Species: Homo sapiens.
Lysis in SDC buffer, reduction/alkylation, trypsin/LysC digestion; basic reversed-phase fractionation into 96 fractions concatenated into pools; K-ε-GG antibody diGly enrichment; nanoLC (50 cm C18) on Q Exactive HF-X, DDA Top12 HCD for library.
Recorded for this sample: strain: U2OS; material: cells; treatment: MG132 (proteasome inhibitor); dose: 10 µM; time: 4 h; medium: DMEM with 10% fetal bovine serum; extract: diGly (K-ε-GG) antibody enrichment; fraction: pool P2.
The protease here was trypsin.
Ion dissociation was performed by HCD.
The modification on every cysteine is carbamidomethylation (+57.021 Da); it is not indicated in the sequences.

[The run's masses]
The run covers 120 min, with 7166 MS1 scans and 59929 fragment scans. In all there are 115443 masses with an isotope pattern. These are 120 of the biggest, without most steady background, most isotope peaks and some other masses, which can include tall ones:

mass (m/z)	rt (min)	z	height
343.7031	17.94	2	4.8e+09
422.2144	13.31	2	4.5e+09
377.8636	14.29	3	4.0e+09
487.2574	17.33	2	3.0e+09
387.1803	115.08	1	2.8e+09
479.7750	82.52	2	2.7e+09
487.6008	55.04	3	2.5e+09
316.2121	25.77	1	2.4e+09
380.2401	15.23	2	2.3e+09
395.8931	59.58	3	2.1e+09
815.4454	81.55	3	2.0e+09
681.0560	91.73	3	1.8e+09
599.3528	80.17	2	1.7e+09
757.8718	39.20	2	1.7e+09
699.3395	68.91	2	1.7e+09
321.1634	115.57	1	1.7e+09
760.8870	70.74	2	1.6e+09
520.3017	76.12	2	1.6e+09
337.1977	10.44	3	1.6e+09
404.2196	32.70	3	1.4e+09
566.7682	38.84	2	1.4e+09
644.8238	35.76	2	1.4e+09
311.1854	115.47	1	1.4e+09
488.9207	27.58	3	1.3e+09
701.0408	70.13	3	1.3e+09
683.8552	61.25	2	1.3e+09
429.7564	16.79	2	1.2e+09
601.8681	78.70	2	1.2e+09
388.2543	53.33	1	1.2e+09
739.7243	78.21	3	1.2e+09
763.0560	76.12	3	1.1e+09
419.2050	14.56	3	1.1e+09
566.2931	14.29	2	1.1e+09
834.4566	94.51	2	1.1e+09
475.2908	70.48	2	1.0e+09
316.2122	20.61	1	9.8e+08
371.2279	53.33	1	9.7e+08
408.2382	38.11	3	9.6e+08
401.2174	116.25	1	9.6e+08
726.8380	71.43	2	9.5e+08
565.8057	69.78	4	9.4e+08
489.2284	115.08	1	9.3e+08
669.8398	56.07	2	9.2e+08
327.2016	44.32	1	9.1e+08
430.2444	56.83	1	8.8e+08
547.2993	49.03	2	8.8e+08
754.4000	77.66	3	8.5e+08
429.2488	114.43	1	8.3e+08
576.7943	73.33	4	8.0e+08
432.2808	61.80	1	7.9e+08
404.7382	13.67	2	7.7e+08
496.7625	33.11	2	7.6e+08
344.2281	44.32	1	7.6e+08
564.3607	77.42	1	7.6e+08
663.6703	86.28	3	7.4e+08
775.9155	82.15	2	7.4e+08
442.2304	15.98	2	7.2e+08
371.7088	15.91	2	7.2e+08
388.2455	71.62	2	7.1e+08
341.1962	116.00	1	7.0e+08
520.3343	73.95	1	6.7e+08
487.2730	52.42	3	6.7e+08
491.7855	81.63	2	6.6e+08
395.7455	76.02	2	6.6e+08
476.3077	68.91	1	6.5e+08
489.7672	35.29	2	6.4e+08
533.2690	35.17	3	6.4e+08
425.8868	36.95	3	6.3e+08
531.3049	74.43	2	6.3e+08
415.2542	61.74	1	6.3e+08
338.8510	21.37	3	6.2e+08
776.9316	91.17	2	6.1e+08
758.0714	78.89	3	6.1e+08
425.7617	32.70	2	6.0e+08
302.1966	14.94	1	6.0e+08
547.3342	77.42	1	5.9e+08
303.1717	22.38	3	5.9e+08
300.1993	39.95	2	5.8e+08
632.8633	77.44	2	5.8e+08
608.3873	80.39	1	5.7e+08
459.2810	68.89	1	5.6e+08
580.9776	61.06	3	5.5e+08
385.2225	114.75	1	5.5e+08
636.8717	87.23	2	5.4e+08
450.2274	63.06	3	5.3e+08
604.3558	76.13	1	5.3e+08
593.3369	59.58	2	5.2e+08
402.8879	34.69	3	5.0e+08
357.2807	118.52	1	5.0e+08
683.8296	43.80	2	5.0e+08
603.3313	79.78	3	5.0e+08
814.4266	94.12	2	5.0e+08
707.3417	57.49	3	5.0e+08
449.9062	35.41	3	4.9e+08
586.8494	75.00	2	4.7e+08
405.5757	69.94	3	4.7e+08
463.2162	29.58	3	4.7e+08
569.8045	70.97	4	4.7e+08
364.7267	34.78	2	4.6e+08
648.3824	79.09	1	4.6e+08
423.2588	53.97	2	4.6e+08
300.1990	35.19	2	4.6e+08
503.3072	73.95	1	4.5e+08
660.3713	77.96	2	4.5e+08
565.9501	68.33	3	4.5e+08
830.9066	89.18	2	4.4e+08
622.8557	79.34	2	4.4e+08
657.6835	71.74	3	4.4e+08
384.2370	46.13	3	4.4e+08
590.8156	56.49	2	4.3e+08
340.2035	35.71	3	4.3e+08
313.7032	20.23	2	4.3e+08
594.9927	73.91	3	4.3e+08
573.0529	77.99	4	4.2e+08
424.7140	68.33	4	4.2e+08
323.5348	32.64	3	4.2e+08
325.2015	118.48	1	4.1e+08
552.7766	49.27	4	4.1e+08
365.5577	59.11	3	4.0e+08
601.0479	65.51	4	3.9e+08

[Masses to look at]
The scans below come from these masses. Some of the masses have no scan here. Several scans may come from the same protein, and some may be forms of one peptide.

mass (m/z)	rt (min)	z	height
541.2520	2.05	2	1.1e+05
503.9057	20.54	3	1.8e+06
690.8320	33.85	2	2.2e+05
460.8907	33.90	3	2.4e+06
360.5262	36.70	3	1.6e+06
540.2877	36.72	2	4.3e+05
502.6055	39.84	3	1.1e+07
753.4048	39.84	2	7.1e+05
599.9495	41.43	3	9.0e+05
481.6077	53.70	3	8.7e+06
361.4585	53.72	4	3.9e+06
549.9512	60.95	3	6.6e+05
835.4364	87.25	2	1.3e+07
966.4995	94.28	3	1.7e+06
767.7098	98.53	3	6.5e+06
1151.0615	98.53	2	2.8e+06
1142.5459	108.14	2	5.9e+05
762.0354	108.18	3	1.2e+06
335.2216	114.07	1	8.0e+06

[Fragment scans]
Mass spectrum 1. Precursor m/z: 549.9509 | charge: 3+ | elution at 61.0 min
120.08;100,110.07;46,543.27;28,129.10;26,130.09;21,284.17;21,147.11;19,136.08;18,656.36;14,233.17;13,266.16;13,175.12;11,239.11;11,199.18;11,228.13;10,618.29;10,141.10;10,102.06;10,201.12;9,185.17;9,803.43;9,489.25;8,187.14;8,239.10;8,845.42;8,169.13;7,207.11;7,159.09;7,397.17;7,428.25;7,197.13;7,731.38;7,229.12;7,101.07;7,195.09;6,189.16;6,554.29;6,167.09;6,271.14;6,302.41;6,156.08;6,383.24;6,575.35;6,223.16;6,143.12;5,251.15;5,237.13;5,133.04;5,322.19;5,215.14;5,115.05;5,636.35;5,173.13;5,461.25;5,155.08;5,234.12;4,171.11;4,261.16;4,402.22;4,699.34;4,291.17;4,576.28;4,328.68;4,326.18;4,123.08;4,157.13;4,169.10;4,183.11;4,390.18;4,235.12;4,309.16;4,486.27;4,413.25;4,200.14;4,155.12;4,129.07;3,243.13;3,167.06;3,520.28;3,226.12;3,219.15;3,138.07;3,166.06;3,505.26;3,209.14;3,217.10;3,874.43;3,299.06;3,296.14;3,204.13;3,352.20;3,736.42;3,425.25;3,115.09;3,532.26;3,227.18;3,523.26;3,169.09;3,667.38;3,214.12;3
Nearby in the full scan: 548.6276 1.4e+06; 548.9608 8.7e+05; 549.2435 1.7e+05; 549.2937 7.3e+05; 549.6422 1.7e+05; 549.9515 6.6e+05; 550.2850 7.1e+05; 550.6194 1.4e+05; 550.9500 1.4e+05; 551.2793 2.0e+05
Peak assignments:
147.11,y1 +K
284.17,y2 +H
383.24,y3 +V
543.27,y4 +C
656.36,y5 +L
328.68,y5²⁺
803.43,y6 +F
402.22,y6²⁺
390.18,b2 +K[GG]M[Oxidation]
489.25,b3 +V
618.29,b4 +E
731.38,b5 +I
845.42,b6 +N
129.10,y1-H2O
130.09,y1-NH3
266.16,y2-H2O
326.18,b2-CH4SO
425.25,b3-CH4SO
554.29,b4-CH4SO
667.38,b5-CH4SO
461.25,a3
397.17,int. CVH
102.06,immonium E
110.07,immonium H
120.08,immonium F
133.04,immonium C(cam)
First choice: K[GG]M[Oxidation]VEINFLCVHK
P(correct): 0.99

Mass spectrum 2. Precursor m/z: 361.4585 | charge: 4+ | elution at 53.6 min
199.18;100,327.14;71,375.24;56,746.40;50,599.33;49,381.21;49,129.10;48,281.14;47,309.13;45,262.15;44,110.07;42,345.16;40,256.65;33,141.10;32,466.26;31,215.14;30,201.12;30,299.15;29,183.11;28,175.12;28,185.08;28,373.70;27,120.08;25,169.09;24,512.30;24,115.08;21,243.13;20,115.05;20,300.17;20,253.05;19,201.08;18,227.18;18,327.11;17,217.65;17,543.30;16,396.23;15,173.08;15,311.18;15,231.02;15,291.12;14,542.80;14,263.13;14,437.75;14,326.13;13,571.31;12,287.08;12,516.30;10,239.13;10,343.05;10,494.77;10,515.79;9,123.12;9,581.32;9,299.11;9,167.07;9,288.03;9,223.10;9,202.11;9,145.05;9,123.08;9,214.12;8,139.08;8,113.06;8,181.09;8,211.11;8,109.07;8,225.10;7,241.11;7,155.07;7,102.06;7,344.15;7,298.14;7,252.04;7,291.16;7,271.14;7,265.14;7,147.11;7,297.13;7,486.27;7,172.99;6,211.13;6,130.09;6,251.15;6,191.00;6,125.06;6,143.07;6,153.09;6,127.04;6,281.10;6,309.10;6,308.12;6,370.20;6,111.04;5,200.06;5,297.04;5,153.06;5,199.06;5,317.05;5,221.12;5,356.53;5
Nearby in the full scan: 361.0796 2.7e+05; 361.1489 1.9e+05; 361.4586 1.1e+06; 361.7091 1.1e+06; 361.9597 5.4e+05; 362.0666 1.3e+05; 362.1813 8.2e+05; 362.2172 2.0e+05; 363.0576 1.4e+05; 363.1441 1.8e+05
Peak assignments:
175.12,y1 +R
262.15,y2 +S
375.24,y3 +L
512.30,y4 +H
256.65,y4²⁺
599.33,y5 +S
300.17,y5²⁺
746.40,y6 +F
373.70,y6²⁺
494.77,y7²⁺ +K[GG]
227.18,b2 +LI
581.32,y5-H2O
291.16,y5-H2O²⁺
199.18,a2
102.06,immonium E
110.07,immonium H
120.08,immonium F
First choice: LIEVK[GG]FSHLSR
P(correct): 0.99

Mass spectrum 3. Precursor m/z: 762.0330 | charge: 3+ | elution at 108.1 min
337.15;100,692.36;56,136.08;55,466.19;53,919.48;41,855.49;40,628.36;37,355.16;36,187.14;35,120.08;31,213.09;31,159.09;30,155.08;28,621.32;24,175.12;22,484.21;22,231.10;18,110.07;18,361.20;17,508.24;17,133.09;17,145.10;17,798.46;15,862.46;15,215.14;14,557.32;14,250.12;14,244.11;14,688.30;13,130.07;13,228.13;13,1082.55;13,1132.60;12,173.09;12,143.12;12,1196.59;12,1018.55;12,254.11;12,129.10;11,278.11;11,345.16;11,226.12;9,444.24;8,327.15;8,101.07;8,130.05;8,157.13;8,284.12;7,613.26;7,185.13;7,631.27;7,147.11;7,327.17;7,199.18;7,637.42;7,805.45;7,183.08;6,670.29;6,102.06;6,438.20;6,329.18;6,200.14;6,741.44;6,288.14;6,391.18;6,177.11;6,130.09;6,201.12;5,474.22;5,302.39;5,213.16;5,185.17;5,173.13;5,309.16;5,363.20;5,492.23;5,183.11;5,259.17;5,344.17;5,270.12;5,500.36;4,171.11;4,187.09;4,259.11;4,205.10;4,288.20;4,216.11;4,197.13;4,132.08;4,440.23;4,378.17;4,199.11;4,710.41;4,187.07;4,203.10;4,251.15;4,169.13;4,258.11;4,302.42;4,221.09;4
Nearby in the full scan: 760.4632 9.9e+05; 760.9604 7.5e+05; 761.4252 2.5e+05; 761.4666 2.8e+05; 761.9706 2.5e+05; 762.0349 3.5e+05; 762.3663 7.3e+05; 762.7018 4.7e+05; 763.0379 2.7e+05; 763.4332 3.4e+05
Peak assignments:
175.12,y1 +R
361.20,y2 +W
508.24,y3 +M[Oxidation]
621.32,y4 +L
692.36,y5 +A
805.45,y6 +I
862.46,y7 +G
919.48,y8 +G
1082.55,y9 +Y
1196.59,y10 +N
183.08,b2 +[Gln->pyro-Glu]-QA
254.11,b3 +A
355.16,b4 +T
484.21,b5 +E
631.27,b6 +F
688.30,b7 +G
344.17,y2-NH3
444.24,y3-CH4SO
557.32,y4-CH4SO
628.36,y5-CH4SO
741.44,y6-CH4SO
798.46,y7-CH4SO
855.49,y8-CH4SO
1018.55,y9-CH4SO
1132.60,y10-CH4SO
337.15,b4-H2O
466.19,b5-H2O
613.26,b6-H2O
670.29,b7-H2O
155.08,a2
226.12,a3
327.17,a4
143.12,int. GI-CO
145.10,int. AT-CO
157.13,int. IA-CO
171.11,int. GI
173.09,int. AT
185.13,int. IA
187.14,int. TL-CO
197.13,int. TL-H2O
200.14,int. LN-CO
203.10,int. TE-CO
205.10,int. FG
213.09,int. TE-H2O
215.14,int. TL
216.11,int. GW-CO
221.09,int. YG
228.13,int. LN
231.10,int. TE
244.11,int. GW
250.12,int. NY-CO
270.12,int. WT-H2O
278.11,int. NY
288.14,int. WT
327.15,int. GWT-H2O
329.18,int. TLN
345.16,int. GWT
378.17,int. TEF
391.18,int. FGW
492.23,int. FGWT
101.07,immonium Q
102.06,immonium E
120.08,immonium F
136.08,immonium Y
159.09,immonium W
First choice: [Gln->pyro-Glu]-QAATEFGWTLNYGGIALM[Oxidation]WR
P(correct): 0.99

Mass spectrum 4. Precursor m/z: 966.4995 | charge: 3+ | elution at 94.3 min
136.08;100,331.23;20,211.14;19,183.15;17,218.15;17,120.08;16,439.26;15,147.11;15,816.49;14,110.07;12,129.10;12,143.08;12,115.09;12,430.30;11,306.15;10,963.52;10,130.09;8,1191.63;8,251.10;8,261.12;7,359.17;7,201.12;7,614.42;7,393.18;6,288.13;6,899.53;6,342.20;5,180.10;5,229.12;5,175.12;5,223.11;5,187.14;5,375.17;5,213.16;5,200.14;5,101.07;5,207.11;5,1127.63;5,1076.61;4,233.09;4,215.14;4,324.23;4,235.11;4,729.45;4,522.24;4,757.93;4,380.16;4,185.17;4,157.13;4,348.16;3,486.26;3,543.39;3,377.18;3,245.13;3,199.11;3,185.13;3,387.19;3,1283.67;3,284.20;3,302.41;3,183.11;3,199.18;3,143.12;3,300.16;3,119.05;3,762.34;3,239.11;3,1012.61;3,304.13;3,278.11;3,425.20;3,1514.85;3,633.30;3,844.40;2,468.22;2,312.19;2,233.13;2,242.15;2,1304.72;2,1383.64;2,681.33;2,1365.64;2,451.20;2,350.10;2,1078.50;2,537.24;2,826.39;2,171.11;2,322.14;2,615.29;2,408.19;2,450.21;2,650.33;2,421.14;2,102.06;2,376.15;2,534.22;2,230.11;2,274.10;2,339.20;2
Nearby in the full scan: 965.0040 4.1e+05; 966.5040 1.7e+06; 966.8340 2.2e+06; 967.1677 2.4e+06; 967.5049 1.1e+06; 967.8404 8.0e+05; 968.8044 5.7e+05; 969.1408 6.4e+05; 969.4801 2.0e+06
Peak assignments:
147.11,y1 +K
218.15,y2 +A
331.23,y3 +L
430.30,y4 +V
543.39,y5 +L
614.42,y6 +A
729.45,y7 +D
816.49,y8 +S
963.52,y9 +M[Oxidation]
1076.61,y10 +L
1191.63,y11 +D
1304.72,y12 +L
1514.85,y14 +PL
757.93,y14²⁺
143.08,b2 +AA
306.15,b3 +Y
393.18,b4 +S
1383.64,b12
129.10,y1-H2O
130.09,y1-NH3
200.14,y2-H2O
201.12,y2-NH3
899.53,y9-CH4SO
1012.61,y10-CH4SO
1127.63,y11-CH4SO
288.13,b3-H2O
375.17,b4-H2O
522.24,b5-H2O
1365.64,b12-H2O
115.09,a2
157.13,int. AL-CO
171.11,int. TP-CO
183.15,int. PL-CO
185.13,int. AL
185.17,int. LV-CO
199.11,int. TP
207.11,int. AY-CO
211.14,int. PL
213.16,int. LV
223.11,int. YS-CO
229.12,int. LD
230.11,int. TQ
233.09,int. YS-H2O
235.11,int. AY
239.11,int. HT
251.10,int. YS
274.10,int. SDA
278.11,int. YN
284.20,int. ALV
300.16,int. DAL
304.13,int. AYS-H2O
312.19,int. TPL
322.14,int. AYS
324.23,int. PLL
342.20,int. LLD
350.10,int. M[Oxidation]SD
376.15,int. DLM[Oxidation]
377.18,int. YNV
387.19,int. SDAL
421.14,int. M[Oxidation]SDA
439.26,int. PLLD
468.22,int. HTQT
101.07,immonium Q
110.07,immonium H
120.08,immonium F
136.08,immonium Y
First choice: AAYSFYNVHTQTPLLDLM[Oxidation]SDALVLAK
P(correct): 0.99

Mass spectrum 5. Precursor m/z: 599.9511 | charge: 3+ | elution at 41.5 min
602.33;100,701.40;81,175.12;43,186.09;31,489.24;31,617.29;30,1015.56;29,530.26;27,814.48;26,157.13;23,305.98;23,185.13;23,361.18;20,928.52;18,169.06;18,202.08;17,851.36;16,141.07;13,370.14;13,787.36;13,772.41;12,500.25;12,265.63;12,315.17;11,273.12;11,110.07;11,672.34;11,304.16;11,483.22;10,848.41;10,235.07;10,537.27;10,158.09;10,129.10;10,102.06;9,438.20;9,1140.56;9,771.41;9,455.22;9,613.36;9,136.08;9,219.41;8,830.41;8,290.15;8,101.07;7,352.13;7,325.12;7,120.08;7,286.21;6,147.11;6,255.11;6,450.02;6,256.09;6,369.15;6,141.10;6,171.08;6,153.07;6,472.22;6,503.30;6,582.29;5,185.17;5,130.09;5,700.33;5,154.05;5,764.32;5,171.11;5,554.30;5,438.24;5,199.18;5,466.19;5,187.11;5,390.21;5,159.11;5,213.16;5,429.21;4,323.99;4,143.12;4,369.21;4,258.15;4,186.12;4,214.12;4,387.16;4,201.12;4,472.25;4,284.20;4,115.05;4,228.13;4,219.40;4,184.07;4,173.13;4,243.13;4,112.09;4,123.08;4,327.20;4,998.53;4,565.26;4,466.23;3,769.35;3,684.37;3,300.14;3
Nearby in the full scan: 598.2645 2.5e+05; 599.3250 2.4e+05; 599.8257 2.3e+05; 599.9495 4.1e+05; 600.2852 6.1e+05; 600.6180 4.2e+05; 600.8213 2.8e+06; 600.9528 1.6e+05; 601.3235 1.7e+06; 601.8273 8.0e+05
Peak assignments:
175.12,y1 +R
304.16,y2 +E
530.26,y4 +PE
265.63,y4²⁺
617.29,y5 +S
764.32,y6 +M[Oxidation]
851.36,y7 +S
390.21,b2 +K[GG]F
503.30,b3 +L
848.41,b6 +EES
158.09,y1-NH3
300.14,y5-H2O²⁺
700.33,y6-CH4SO
787.36,y7-CH4SO
769.35,y13-H2O²⁺
830.41,b6-H2O
102.06,immonium E
112.09,immonium R-NH3
120.08,immonium F
First choice: K[GG]FLEESVSM[Oxidation]SPEER
P(correct): 0.99
Apparently also in the isolation window: ANSNLVLQADR/2 at m/z 600.82, with b2 186.09, b3 273.12, y2 290.15, y3 361.18, b4 387.16, y4 489.24, b5 500.25, y5 602.33, y6 701.40, y7 814.48, y8 928.52, y9 1015.56

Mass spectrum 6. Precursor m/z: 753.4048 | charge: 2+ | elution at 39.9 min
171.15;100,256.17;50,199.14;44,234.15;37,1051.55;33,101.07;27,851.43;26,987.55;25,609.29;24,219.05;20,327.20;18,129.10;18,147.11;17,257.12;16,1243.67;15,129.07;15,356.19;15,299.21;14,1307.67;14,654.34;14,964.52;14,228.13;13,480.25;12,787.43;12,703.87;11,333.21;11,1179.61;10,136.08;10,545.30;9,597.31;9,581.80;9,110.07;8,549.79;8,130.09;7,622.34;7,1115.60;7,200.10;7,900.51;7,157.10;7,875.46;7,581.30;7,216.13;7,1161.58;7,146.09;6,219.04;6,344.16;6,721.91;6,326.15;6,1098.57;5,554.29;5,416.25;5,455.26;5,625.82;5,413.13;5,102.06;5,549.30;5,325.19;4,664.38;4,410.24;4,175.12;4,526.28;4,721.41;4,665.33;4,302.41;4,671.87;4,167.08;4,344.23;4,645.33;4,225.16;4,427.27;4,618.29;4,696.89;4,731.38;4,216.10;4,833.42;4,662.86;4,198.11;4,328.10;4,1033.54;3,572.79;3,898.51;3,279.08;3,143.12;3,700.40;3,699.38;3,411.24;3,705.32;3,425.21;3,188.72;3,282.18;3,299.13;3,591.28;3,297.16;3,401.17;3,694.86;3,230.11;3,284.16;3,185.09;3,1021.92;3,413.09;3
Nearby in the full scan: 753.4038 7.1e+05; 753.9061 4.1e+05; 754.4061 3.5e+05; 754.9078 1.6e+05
Peak assignments:
147.11,y1 +K
234.15,y2 +S
333.21,y3 +V
480.25,y4 +M[Oxidation]
609.29,y5 +E
851.43,y6 +K[GG]
964.52,y7 +L
1051.55,y8 +S
526.28,y8²⁺
1179.61,y9 +Q
625.82,y10²⁺ +A
1307.67,y11 +G
654.34,y11²⁺
703.87,y12²⁺ +V
199.14,b2 +VV
256.17,b3 +G
327.20,b4 +A
455.26,b5 +Q
129.10,y1-H2O
130.09,y1-NH3
216.13,y2-H2O
416.25,y4-CH4SO
545.30,y5-CH4SO
591.28,y5-H2O
787.43,y6-CH4SO
833.42,y6-H2O
987.55,y8-CH4SO
1033.54,y8-H2O
1115.60,y9-CH4SO
581.30,y9-H2O²⁺
581.80,y9-NH3²⁺
1243.67,y11-CH4SO
622.34,y11-CH4SO²⁺
645.33,y11-H2O²⁺
671.87,y12-CH4SO²⁺
694.86,y12-H2O²⁺
171.15,a2
299.21,a4
427.27,a5
721.41,parent-CH4SO²⁺
129.07,int. GA
157.10,int. VG
200.10,int. AQ
216.10,int. QS
228.13,int. VGA
257.12,int. GAQ
344.16,int. GAQS
356.19,int. VGAQ
618.29,int. K[GG]EM[Oxidation]V
101.07,immonium Q
102.06,immonium E
721.91,parent-CH4SO²⁺ M+1
First choice: VVGAQSLK[GG]EM[Oxidation]VSK
P(correct): 0.99

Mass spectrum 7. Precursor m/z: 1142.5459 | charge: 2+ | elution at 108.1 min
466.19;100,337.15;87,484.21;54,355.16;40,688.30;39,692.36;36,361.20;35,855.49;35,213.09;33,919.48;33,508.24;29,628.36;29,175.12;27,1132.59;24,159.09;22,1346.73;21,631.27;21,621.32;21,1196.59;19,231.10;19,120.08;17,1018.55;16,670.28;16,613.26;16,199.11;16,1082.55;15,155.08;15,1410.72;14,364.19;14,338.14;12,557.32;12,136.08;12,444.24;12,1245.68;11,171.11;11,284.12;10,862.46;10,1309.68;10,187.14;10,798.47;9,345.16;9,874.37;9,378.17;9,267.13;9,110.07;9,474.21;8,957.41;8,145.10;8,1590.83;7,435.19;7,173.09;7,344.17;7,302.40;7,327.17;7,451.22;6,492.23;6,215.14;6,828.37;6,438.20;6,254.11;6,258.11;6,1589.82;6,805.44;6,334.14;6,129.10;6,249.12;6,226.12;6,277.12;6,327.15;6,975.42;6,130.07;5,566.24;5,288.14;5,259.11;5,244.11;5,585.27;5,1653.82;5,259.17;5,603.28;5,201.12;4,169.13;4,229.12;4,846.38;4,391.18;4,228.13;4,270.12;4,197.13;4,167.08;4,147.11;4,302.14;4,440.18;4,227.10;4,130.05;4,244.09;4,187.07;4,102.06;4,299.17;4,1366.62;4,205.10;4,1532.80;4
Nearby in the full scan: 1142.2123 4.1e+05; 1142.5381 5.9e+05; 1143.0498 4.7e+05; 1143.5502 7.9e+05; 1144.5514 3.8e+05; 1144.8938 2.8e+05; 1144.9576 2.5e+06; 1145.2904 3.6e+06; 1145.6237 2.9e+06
Same neutral mass as scan 3, in a different charge state and at about the same time. Shared peaks include scan 3's y3, y4, y5, y6, y7, y8, y9 and y10.
Peak assignments:
175.12,y1 +R
361.20,y2 +W
508.24,y3 +M[Oxidation]
621.32,y4 +L
692.36,y5 +A
805.44,y6 +I
862.46,y7 +G
919.48,y8 +G
1082.55,y9 +Y
1196.59,y10 +N
1309.68,y11 +L
1410.72,y12 +T
1653.82,y14 +GW
254.11,b3 +[Gln->pyro-Glu]-QAA
355.16,b4 +T
484.21,b5 +E
631.27,b6 +F
688.30,b7 +G
874.37,b8 +W
975.42,b9 +T
344.17,y2-NH3
444.24,y3-CH4SO
557.32,y4-CH4SO
628.36,y5-CH4SO
798.47,y7-CH4SO
855.49,y8-CH4SO
1018.55,y9-CH4SO
1132.59,y10-CH4SO
1245.68,y11-CH4SO
1346.73,y12-CH4SO
1532.80,y13-CH4SO
1589.82,y14-CH4SO
337.15,b4-H2O
338.14,b4-NH3
466.19,b5-H2O
613.26,b6-H2O
670.28,b7-H2O
957.41,b9-H2O
155.08,a2
226.12,a3
327.17,a4
603.28,a6
846.38,a8
145.10,int. AT-CO
171.11,int. GI
173.09,int. AT
187.14,int. TL-CO
197.13,int. TL-H2O
205.10,int. FG
213.09,int. TE-H2O
215.14,int. TL
228.13,int. LN
231.10,int. TE
244.11,int. GW
249.12,int. EF-CO
259.11,int. EF-H2O
270.12,int. WT-H2O
277.12,int. EF
284.12,int. ATE-H2O
288.14,int. WT
299.17,int. GGIA
302.14,int. ATE
327.15,int. GWT-H2O
334.14,int. EFG
345.16,int. GWT
378.17,int. TEF
391.18,int. FGW
435.19,int. TEFG
492.23,int. FGWT
102.06,immonium E
120.08,immonium F
136.08,immonium Y
159.09,immonium W
1590.83,y14-CH4SO M+1
First choice: [Gln->pyro-Glu]-QAATEFGWTLNYGGIALM[Oxidation]WR
P(correct): 0.99

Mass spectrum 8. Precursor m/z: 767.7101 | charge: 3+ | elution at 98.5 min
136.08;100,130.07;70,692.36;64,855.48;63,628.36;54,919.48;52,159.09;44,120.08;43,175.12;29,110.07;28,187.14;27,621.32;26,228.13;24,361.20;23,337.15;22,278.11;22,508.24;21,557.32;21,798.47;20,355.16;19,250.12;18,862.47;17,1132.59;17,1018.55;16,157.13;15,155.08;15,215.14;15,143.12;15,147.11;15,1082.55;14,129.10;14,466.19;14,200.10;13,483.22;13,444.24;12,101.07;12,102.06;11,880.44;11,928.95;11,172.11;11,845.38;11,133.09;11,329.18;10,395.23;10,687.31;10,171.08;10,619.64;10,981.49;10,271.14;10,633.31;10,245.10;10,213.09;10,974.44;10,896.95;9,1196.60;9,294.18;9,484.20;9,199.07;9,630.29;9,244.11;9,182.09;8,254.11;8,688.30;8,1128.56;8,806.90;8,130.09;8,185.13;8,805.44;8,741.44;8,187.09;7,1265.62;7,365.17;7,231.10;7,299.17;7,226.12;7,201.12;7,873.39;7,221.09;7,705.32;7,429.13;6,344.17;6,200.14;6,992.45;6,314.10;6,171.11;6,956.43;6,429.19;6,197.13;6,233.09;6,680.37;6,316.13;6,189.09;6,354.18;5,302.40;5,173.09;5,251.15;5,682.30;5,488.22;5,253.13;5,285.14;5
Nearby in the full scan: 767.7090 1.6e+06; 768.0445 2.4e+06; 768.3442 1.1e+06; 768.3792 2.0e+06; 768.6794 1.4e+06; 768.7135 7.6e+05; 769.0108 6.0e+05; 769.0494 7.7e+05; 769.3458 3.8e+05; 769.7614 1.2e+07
Against scan 7, the neutral mass is about 17.03 Da heavier. Shared peaks include that scan's y3, y4, y5, y6, y7, y8, y9 and y10. Moved by the same mass: that scan's b3 to 271.14, b7 to 705.32, b9 to 992.45.
Peak assignments:
175.12,y1 +R
361.20,y2 +W
508.24,y3 +M[Oxidation]
621.32,y4 +L
692.36,y5 +A
805.44,y6 +I
862.47,y7 +G
919.48,y8 +G
1082.55,y9 +Y
1196.60,y10 +N
200.10,b2 +QA
271.14,b3 +A
705.32,b7
992.45,b9 +WT
344.17,y2-NH3
444.24,y3-CH4SO
557.32,y4-CH4SO
628.36,y5-CH4SO
741.44,y6-CH4SO
798.47,y7-CH4SO
855.48,y8-CH4SO
1018.55,y9-CH4SO
1132.59,y10-CH4SO
182.09,b2-H2O
253.13,b3-H2O
254.11,b3-NH3
354.18,b4-H2O
355.16,b4-NH3
483.22,b5-H2O
484.20,b5-NH3
630.29,b6-H2O
687.31,b7-H2O
688.30,b7-NH3
873.39,b8-H2O
974.44,b9-H2O
101.07,a1
172.11,a2
143.12,int. GI-CO
155.08,int. AT-H2O
157.13,int. IA-CO
171.11,int. GI
173.09,int. AT
185.13,int. IA
187.14,int. TL-CO
197.13,int. TL-H2O
200.14,int. LN-CO
213.09,int. TE-H2O
215.14,int. TL
221.09,int. YG
228.13,int. LN
231.10,int. TE
244.11,int. GW
250.12,int. NY-CO
278.11,int. NY
299.17,int. GGIA
329.18,int. TLN
102.06,immonium E
120.08,immonium F
136.08,immonium Y
159.09,immonium W
First choice: QAATEFGWTLNYGGIALM[Oxidation]WR
P(correct): 0.99
Apparently also in the isolation window: ESDDPM[Oxidation]AYIHFTAEGEVTFK/3 at m/z 768.35, with y1 147.11, y2 294.18, y3 395.23, y6 680.37, y8 880.44, y9 981.49, y10 1128.56, y11 1265.62

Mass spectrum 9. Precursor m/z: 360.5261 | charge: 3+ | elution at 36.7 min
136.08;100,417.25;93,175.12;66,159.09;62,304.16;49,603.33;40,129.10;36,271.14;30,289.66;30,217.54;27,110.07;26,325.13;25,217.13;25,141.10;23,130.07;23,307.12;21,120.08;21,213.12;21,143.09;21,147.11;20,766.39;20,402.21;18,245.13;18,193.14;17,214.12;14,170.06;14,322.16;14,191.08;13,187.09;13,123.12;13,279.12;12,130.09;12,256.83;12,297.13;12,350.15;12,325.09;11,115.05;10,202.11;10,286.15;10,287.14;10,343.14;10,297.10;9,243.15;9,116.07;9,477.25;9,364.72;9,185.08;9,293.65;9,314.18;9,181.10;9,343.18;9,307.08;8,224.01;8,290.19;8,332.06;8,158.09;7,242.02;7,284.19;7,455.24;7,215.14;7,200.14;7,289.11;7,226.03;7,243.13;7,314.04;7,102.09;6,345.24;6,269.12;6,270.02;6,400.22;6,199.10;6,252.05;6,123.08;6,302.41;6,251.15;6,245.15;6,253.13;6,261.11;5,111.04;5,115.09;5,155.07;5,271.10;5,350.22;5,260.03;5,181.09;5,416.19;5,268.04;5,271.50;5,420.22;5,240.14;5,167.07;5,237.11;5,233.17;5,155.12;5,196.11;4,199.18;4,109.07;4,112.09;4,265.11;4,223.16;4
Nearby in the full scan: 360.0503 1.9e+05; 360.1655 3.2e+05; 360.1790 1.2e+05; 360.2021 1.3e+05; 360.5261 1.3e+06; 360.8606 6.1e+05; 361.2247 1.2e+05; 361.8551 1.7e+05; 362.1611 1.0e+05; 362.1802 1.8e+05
Peak assignments:
175.12,y1 +R
304.16,y2 +E
417.25,y3 +L
603.33,y4 +W
766.39,y5 +Y
314.18,b2 +AK[GG]
477.25,b3 +Y
158.09,y1-NH3
286.15,y2-H2O
287.14,y2-NH3
400.22,y3-NH3
293.65,y4-NH3²⁺
112.09,immonium R-NH3
136.08,immonium Y
159.09,immonium W
First choice: AK[GG]YWLER
P(correct): 0.99

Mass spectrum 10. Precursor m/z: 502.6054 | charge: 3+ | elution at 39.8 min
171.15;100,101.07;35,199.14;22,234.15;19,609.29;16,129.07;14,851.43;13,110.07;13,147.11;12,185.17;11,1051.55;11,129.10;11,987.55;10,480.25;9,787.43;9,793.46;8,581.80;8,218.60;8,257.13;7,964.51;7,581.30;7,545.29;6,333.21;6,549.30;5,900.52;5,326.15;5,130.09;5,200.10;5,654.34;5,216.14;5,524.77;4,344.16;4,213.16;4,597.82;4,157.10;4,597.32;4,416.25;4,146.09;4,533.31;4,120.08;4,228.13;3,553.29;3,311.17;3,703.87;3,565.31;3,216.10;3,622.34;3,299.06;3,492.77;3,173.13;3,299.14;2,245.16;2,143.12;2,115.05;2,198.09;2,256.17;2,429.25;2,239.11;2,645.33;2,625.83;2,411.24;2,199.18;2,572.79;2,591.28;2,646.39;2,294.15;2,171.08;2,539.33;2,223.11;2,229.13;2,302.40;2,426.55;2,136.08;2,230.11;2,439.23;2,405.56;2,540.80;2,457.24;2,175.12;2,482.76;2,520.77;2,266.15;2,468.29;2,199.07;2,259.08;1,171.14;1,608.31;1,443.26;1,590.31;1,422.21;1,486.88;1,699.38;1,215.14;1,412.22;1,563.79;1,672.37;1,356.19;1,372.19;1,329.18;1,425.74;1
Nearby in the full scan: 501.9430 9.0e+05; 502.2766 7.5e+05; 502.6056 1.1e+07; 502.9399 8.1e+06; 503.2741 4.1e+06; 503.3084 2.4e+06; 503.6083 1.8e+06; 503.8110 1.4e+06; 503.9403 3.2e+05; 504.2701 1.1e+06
The same neutral mass as scan 6, at another charge and at about the same time. The peaks in common include that scan's y4, y5, y6, y7, y8, y10²⁺, y11²⁺ and y12²⁺.
Peak assignments:
147.11,y1 +K
234.15,y2 +S
333.21,y3 +V
480.25,y4 +M[Oxidation]
609.29,y5 +E
851.43,y6 +K[GG]
964.51,y7 +L
482.76,y7²⁺
1051.55,y8 +S
590.31,y9²⁺ +Q
625.83,y10²⁺ +A
654.34,y11²⁺ +G
703.87,y12²⁺ +V
199.14,b2 +VV
256.17,b3 +G
129.10,y1-H2O
130.09,y1-NH3
216.14,y2-H2O
416.25,y4-CH4SO
545.29,y5-CH4SO
591.28,y5-H2O
787.43,y6-CH4SO
900.52,y7-CH4SO
987.55,y8-CH4SO
581.30,y9-H2O²⁺
581.80,y9-NH3²⁺
622.34,y11-CH4SO²⁺
645.33,y11-H2O²⁺
171.15,a2
129.07,int. GA
157.10,int. VG
198.09,int. QS-H2O
200.10,int. AQ
216.10,int. QS
228.13,int. VGA
257.13,int. GAQ
311.17,int. QSL-H2O
329.18,int. QSL
344.16,int. GAQS
356.19,int. VGAQ
372.19,int. K[GG]E
443.26,int. SLK[GG]
101.07,immonium Q
First choice: VVGAQSLK[GG]EM[Oxidation]VSK
P(correct): 0.99

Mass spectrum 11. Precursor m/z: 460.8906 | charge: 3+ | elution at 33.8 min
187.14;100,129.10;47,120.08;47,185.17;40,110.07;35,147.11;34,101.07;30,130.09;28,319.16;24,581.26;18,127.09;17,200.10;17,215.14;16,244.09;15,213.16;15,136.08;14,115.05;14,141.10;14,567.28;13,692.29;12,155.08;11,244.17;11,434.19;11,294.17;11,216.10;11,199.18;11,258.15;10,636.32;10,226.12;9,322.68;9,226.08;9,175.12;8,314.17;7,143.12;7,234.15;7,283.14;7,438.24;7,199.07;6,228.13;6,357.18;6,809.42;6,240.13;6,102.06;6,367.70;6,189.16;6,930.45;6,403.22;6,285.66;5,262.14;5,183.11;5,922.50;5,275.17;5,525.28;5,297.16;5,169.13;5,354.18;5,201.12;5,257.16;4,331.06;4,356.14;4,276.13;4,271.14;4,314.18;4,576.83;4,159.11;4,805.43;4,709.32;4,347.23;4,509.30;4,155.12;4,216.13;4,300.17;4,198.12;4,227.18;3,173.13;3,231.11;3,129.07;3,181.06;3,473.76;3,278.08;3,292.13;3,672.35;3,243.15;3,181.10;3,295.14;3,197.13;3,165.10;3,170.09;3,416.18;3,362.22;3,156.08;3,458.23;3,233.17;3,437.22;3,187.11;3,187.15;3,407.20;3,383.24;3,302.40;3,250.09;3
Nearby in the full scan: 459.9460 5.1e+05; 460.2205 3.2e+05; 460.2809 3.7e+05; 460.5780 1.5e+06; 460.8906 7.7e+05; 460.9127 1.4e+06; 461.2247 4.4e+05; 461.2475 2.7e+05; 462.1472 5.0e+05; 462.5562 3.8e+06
Peak assignments:
147.11,y1 +K
262.14,y2 +D
319.16,y3 +G
434.19,y4 +D
581.26,y5 +F
709.32,y6 +Q
155.08,b2 +GP
283.14,b3 +Q
525.28,b4 +K[GG]
672.35,b5 +F
129.10,y1-H2O
130.09,y1-NH3
416.18,y4-H2O
692.29,y6-NH3
930.45,b7-NH3
127.09,a2
101.07,immonium Q
120.08,immonium F
First choice: GPQK[GG]FQFDGDK
P(correct): 0.99

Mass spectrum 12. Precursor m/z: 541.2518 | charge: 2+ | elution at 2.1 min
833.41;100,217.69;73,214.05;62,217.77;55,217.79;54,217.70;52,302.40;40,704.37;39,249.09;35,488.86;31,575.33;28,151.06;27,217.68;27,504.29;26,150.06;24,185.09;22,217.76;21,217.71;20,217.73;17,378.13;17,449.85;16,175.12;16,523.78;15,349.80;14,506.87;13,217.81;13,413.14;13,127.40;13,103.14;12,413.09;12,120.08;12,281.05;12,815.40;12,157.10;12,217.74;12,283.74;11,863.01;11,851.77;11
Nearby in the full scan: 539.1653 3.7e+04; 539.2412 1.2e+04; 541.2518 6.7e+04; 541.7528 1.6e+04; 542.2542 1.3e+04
Peak assignments:
175.12,y1 +R
504.29,y3 +SK[GG]
575.33,y4 +A
704.37,y5 +E
833.41,y6 +E
249.09,b2 +TM[Oxidation]
378.13,b3 +E
815.40,y6-H2O
185.09,b2-CH4SO
First choice: TM[Oxidation]EEASK[GG]R
P(correct): 0.90

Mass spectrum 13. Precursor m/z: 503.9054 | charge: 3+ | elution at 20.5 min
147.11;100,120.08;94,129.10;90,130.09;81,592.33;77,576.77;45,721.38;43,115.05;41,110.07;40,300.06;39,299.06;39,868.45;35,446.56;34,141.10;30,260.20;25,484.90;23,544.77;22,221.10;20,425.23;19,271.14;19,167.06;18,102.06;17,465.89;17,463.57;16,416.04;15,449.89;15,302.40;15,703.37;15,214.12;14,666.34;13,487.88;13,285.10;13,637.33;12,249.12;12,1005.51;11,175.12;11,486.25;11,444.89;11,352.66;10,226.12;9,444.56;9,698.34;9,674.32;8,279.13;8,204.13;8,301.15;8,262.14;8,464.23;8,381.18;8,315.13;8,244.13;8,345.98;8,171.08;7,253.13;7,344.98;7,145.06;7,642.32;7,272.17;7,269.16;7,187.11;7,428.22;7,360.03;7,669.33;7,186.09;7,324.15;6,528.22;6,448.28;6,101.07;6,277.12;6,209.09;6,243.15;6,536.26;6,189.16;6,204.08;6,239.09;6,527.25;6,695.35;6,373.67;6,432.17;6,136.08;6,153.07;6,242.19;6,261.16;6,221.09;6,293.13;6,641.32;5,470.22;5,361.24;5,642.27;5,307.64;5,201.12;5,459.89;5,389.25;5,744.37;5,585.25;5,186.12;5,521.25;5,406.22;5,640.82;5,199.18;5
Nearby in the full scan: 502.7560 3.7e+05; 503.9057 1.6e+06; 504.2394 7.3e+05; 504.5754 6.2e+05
Peak assignments:
147.11,y1 +K
260.20,y2 +L
361.24,y3 +T
448.28,y4 +S
592.33,y6 +SG
721.38,y7 +E
868.45,y8 +F
1005.51,y9 +H
576.77,y10²⁺ +M[Oxidation]
642.27,b4
129.10,y1-H2O
130.09,y1-NH3
242.19,y2-H2O
703.37,y7-H2O
544.77,y10-CH4SO²⁺
171.08,b2-NH3²⁺
432.17,int. M[Oxidation]HF
102.06,immonium E
110.07,immonium H
120.08,immonium F
First choice: DK[GG]M[Oxidation]HFESGSTLK
P(correct): 0.99

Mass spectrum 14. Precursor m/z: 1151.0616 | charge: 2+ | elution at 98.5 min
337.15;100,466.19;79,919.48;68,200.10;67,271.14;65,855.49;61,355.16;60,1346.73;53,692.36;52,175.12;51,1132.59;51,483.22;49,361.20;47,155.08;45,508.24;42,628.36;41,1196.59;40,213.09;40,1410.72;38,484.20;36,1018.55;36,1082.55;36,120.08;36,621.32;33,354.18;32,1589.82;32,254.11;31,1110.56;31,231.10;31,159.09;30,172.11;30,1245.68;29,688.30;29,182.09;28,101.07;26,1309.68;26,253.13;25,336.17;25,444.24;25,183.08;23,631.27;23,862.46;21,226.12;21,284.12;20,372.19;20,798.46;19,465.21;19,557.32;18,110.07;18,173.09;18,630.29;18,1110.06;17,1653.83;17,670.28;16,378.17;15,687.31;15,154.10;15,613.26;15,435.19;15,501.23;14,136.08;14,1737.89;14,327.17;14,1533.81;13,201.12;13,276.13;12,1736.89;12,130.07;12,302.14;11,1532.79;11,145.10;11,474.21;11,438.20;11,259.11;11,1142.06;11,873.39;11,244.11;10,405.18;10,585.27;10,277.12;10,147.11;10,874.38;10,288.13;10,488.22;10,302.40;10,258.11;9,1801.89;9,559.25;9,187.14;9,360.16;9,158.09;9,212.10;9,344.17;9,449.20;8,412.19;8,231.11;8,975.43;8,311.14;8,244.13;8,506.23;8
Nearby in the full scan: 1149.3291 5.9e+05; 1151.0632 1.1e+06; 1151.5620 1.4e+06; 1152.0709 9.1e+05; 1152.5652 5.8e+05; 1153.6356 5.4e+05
The same neutral mass as scan 8, at another charge and at about the same time. Recurring here: that scan's y2, y3, y4, y5, y7, y8, y9 and y10.
Peak assignments:
175.12,y1 +R
361.20,y2 +W
508.24,y3 +M[Oxidation]
621.32,y4 +L
692.36,y5 +A
862.46,y7 +GI
919.48,y8 +G
1082.55,y9 +Y
1196.59,y10 +N
1309.68,y11 +L
1410.72,y12 +T
1653.83,y14 +GW
200.10,b2 +QA
271.14,b3 +A
372.19,b4 +T
501.23,b5 +E
158.09,y1-NH3
344.17,y2-NH3
444.24,y3-CH4SO
557.32,y4-CH4SO
628.36,y5-CH4SO
798.46,y7-CH4SO
855.49,y8-CH4SO
1018.55,y9-CH4SO
1132.59,y10-CH4SO
1245.68,y11-CH4SO
1346.73,y12-CH4SO
1589.82,y14-CH4SO
1736.89,y15-CH4SO
182.09,b2-H2O
183.08,b2-NH3
253.13,b3-H2O
254.11,b3-NH3
354.18,b4-H2O
355.16,b4-NH3
483.22,b5-H2O
484.20,b5-NH3
630.29,b6-H2O
631.27,b6-NH3
687.31,b7-H2O
688.30,b7-NH3
873.39,b8-H2O
874.38,b8-NH3
975.43,b9-NH3
101.07,a1
172.11,a2
1142.06,parent-H2O²⁺
145.10,int. AT-CO
155.08,int. AT-H2O
173.09,int. AT
213.09,int. TE-H2O
226.12,int. AAT-H2O
231.10,int. TE
244.11,int. GW
244.13,int. AAT
259.11,int. EF-H2O
277.12,int. EF
284.12,int. ATE-H2O
288.13,int. WT
302.14,int. ATE
360.16,int. TEF-H2O
378.17,int. TEF
435.19,int. TEFG
449.20,int. ATEF
120.08,immonium F
136.08,immonium Y
159.09,immonium W
1737.89,y15-CH4SO M+1
First choice: QAATEFGWTLNYGGIALM[Oxidation]WR
P(correct): 0.99

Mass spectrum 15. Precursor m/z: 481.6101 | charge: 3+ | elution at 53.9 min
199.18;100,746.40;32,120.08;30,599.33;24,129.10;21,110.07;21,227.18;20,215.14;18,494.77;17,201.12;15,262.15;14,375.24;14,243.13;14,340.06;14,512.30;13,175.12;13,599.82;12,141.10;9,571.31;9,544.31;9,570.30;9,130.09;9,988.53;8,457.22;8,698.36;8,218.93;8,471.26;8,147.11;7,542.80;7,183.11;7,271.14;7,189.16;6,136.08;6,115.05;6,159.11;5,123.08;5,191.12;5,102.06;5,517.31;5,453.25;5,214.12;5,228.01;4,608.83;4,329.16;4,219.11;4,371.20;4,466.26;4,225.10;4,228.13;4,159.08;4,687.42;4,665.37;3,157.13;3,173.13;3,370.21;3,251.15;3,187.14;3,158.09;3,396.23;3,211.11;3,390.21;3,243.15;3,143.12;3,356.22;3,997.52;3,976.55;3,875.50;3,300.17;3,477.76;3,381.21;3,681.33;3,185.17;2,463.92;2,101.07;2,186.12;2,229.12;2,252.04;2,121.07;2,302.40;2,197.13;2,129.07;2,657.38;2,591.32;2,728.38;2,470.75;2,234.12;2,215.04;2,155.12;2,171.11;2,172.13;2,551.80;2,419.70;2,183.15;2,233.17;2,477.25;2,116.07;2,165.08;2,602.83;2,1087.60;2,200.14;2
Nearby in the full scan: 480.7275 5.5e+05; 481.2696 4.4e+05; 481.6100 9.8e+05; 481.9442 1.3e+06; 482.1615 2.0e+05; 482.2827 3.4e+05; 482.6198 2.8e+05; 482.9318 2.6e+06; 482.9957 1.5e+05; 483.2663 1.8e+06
The same neutral mass as scan 2, at another charge and at about the same time. Shared peaks include that scan's y1, y2, y3, y4, y5, y5²⁺, y6 and y7²⁺.
Peak assignments:
175.12,y1 +R
262.15,y2 +S
375.24,y3 +L
512.30,y4 +H
599.33,y5 +S
300.17,y5²⁺
746.40,y6 +F
988.53,y7 +K[GG]
494.77,y7²⁺
1087.60,y8 +V
544.31,y8²⁺
608.83,y9²⁺ +E
665.37,y10²⁺ +I
227.18,b2 +LI
356.22,b3 +E
158.09,y1-NH3
728.38,y6-H2O
599.82,y9-H2O²⁺
199.18,a2
173.13,int. LS-CO
183.11,int. LS-H2O
201.12,int. LS
211.11,int. EV-H2O
215.14,int. IE-CO
225.10,int. SH
229.12,int. EV
243.13,int. IE
251.15,int. HL
390.21,int. K[GG]F
453.25,int. EVK[GG]-H2O
471.26,int. EVK[GG]
477.25,int. K[GG]FS
102.06,immonium E
110.07,immonium H
120.08,immonium F
First choice: LIEVK[GG]FSHLSR
P(correct): 0.99

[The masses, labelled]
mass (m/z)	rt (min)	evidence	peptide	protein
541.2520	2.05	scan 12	TM[Oxidation]EEASK[GG]R	NMT1
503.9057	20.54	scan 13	DK[GG]M[Oxidation]HFESGSTLK	UCHL3
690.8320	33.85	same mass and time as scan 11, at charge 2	GPQK[GG]FQFDGDK	PGD
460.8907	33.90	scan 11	GPQK[GG]FQFDGDK	PGD
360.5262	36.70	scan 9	AK[GG]YWLER	RANBP2
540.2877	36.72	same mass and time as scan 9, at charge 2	AK[GG]YWLER	RANBP2
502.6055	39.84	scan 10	VVGAQSLK[GG]EM[Oxidation]VSK	PGD
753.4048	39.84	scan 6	VVGAQSLK[GG]EM[Oxidation]VSK	PGD
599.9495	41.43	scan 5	K[GG]FLEESVSM[Oxidation]SPEER	UCHL3
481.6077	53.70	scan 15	LIEVK[GG]FSHLSR	NMT1
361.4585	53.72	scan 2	LIEVK[GG]FSHLSR	NMT1
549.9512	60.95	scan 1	K[GG]M[Oxidation]VEINFLCVHK	NMT1 (or a close relative)
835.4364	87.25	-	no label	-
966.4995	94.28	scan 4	AAYSFYNVHTQTPLLDLM[Oxidation]SDALVLAK	NMT1
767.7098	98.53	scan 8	QAATEFGWTLNYGGIALM[Oxidation]WR	PGD
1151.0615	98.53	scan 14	QAATEFGWTLNYGGIALM[Oxidation]WR	PGD
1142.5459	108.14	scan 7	[Gln->pyro-Glu]-QAATEFGWTLNYGGIALM[Oxidation]WR	PGD
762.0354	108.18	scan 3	[Gln->pyro-Glu]-QAATEFGWTLNYGGIALM[Oxidation]WR	PGD
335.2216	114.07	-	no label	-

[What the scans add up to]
- Scans 1, 2, 4, 12 and 15: 4 peptides of Glycylpeptide N-tetradecanoyltransferase 1 (NMT1, P30419). These scans cover residues 108-115, 241-252, 306-316 and 418-443 of its 496 residues. 1 of the peptides could also come from a close relative.
- Scans 3, 6, 7, 8, 10, 11 and 14: 3 peptides of 6-phosphogluconate dehydrogenase, decarboxylating (PGD, P52209). These scans cover residues 52-64, 306-316 and 344-363 of its 483 residues.
- Scans 5 and 13: 2 peptides of Ubiquitin carboxyl-terminal hydrolase isozyme L3 (UCHL3, P15374). These scans cover residues 109-134 of its 230 residues.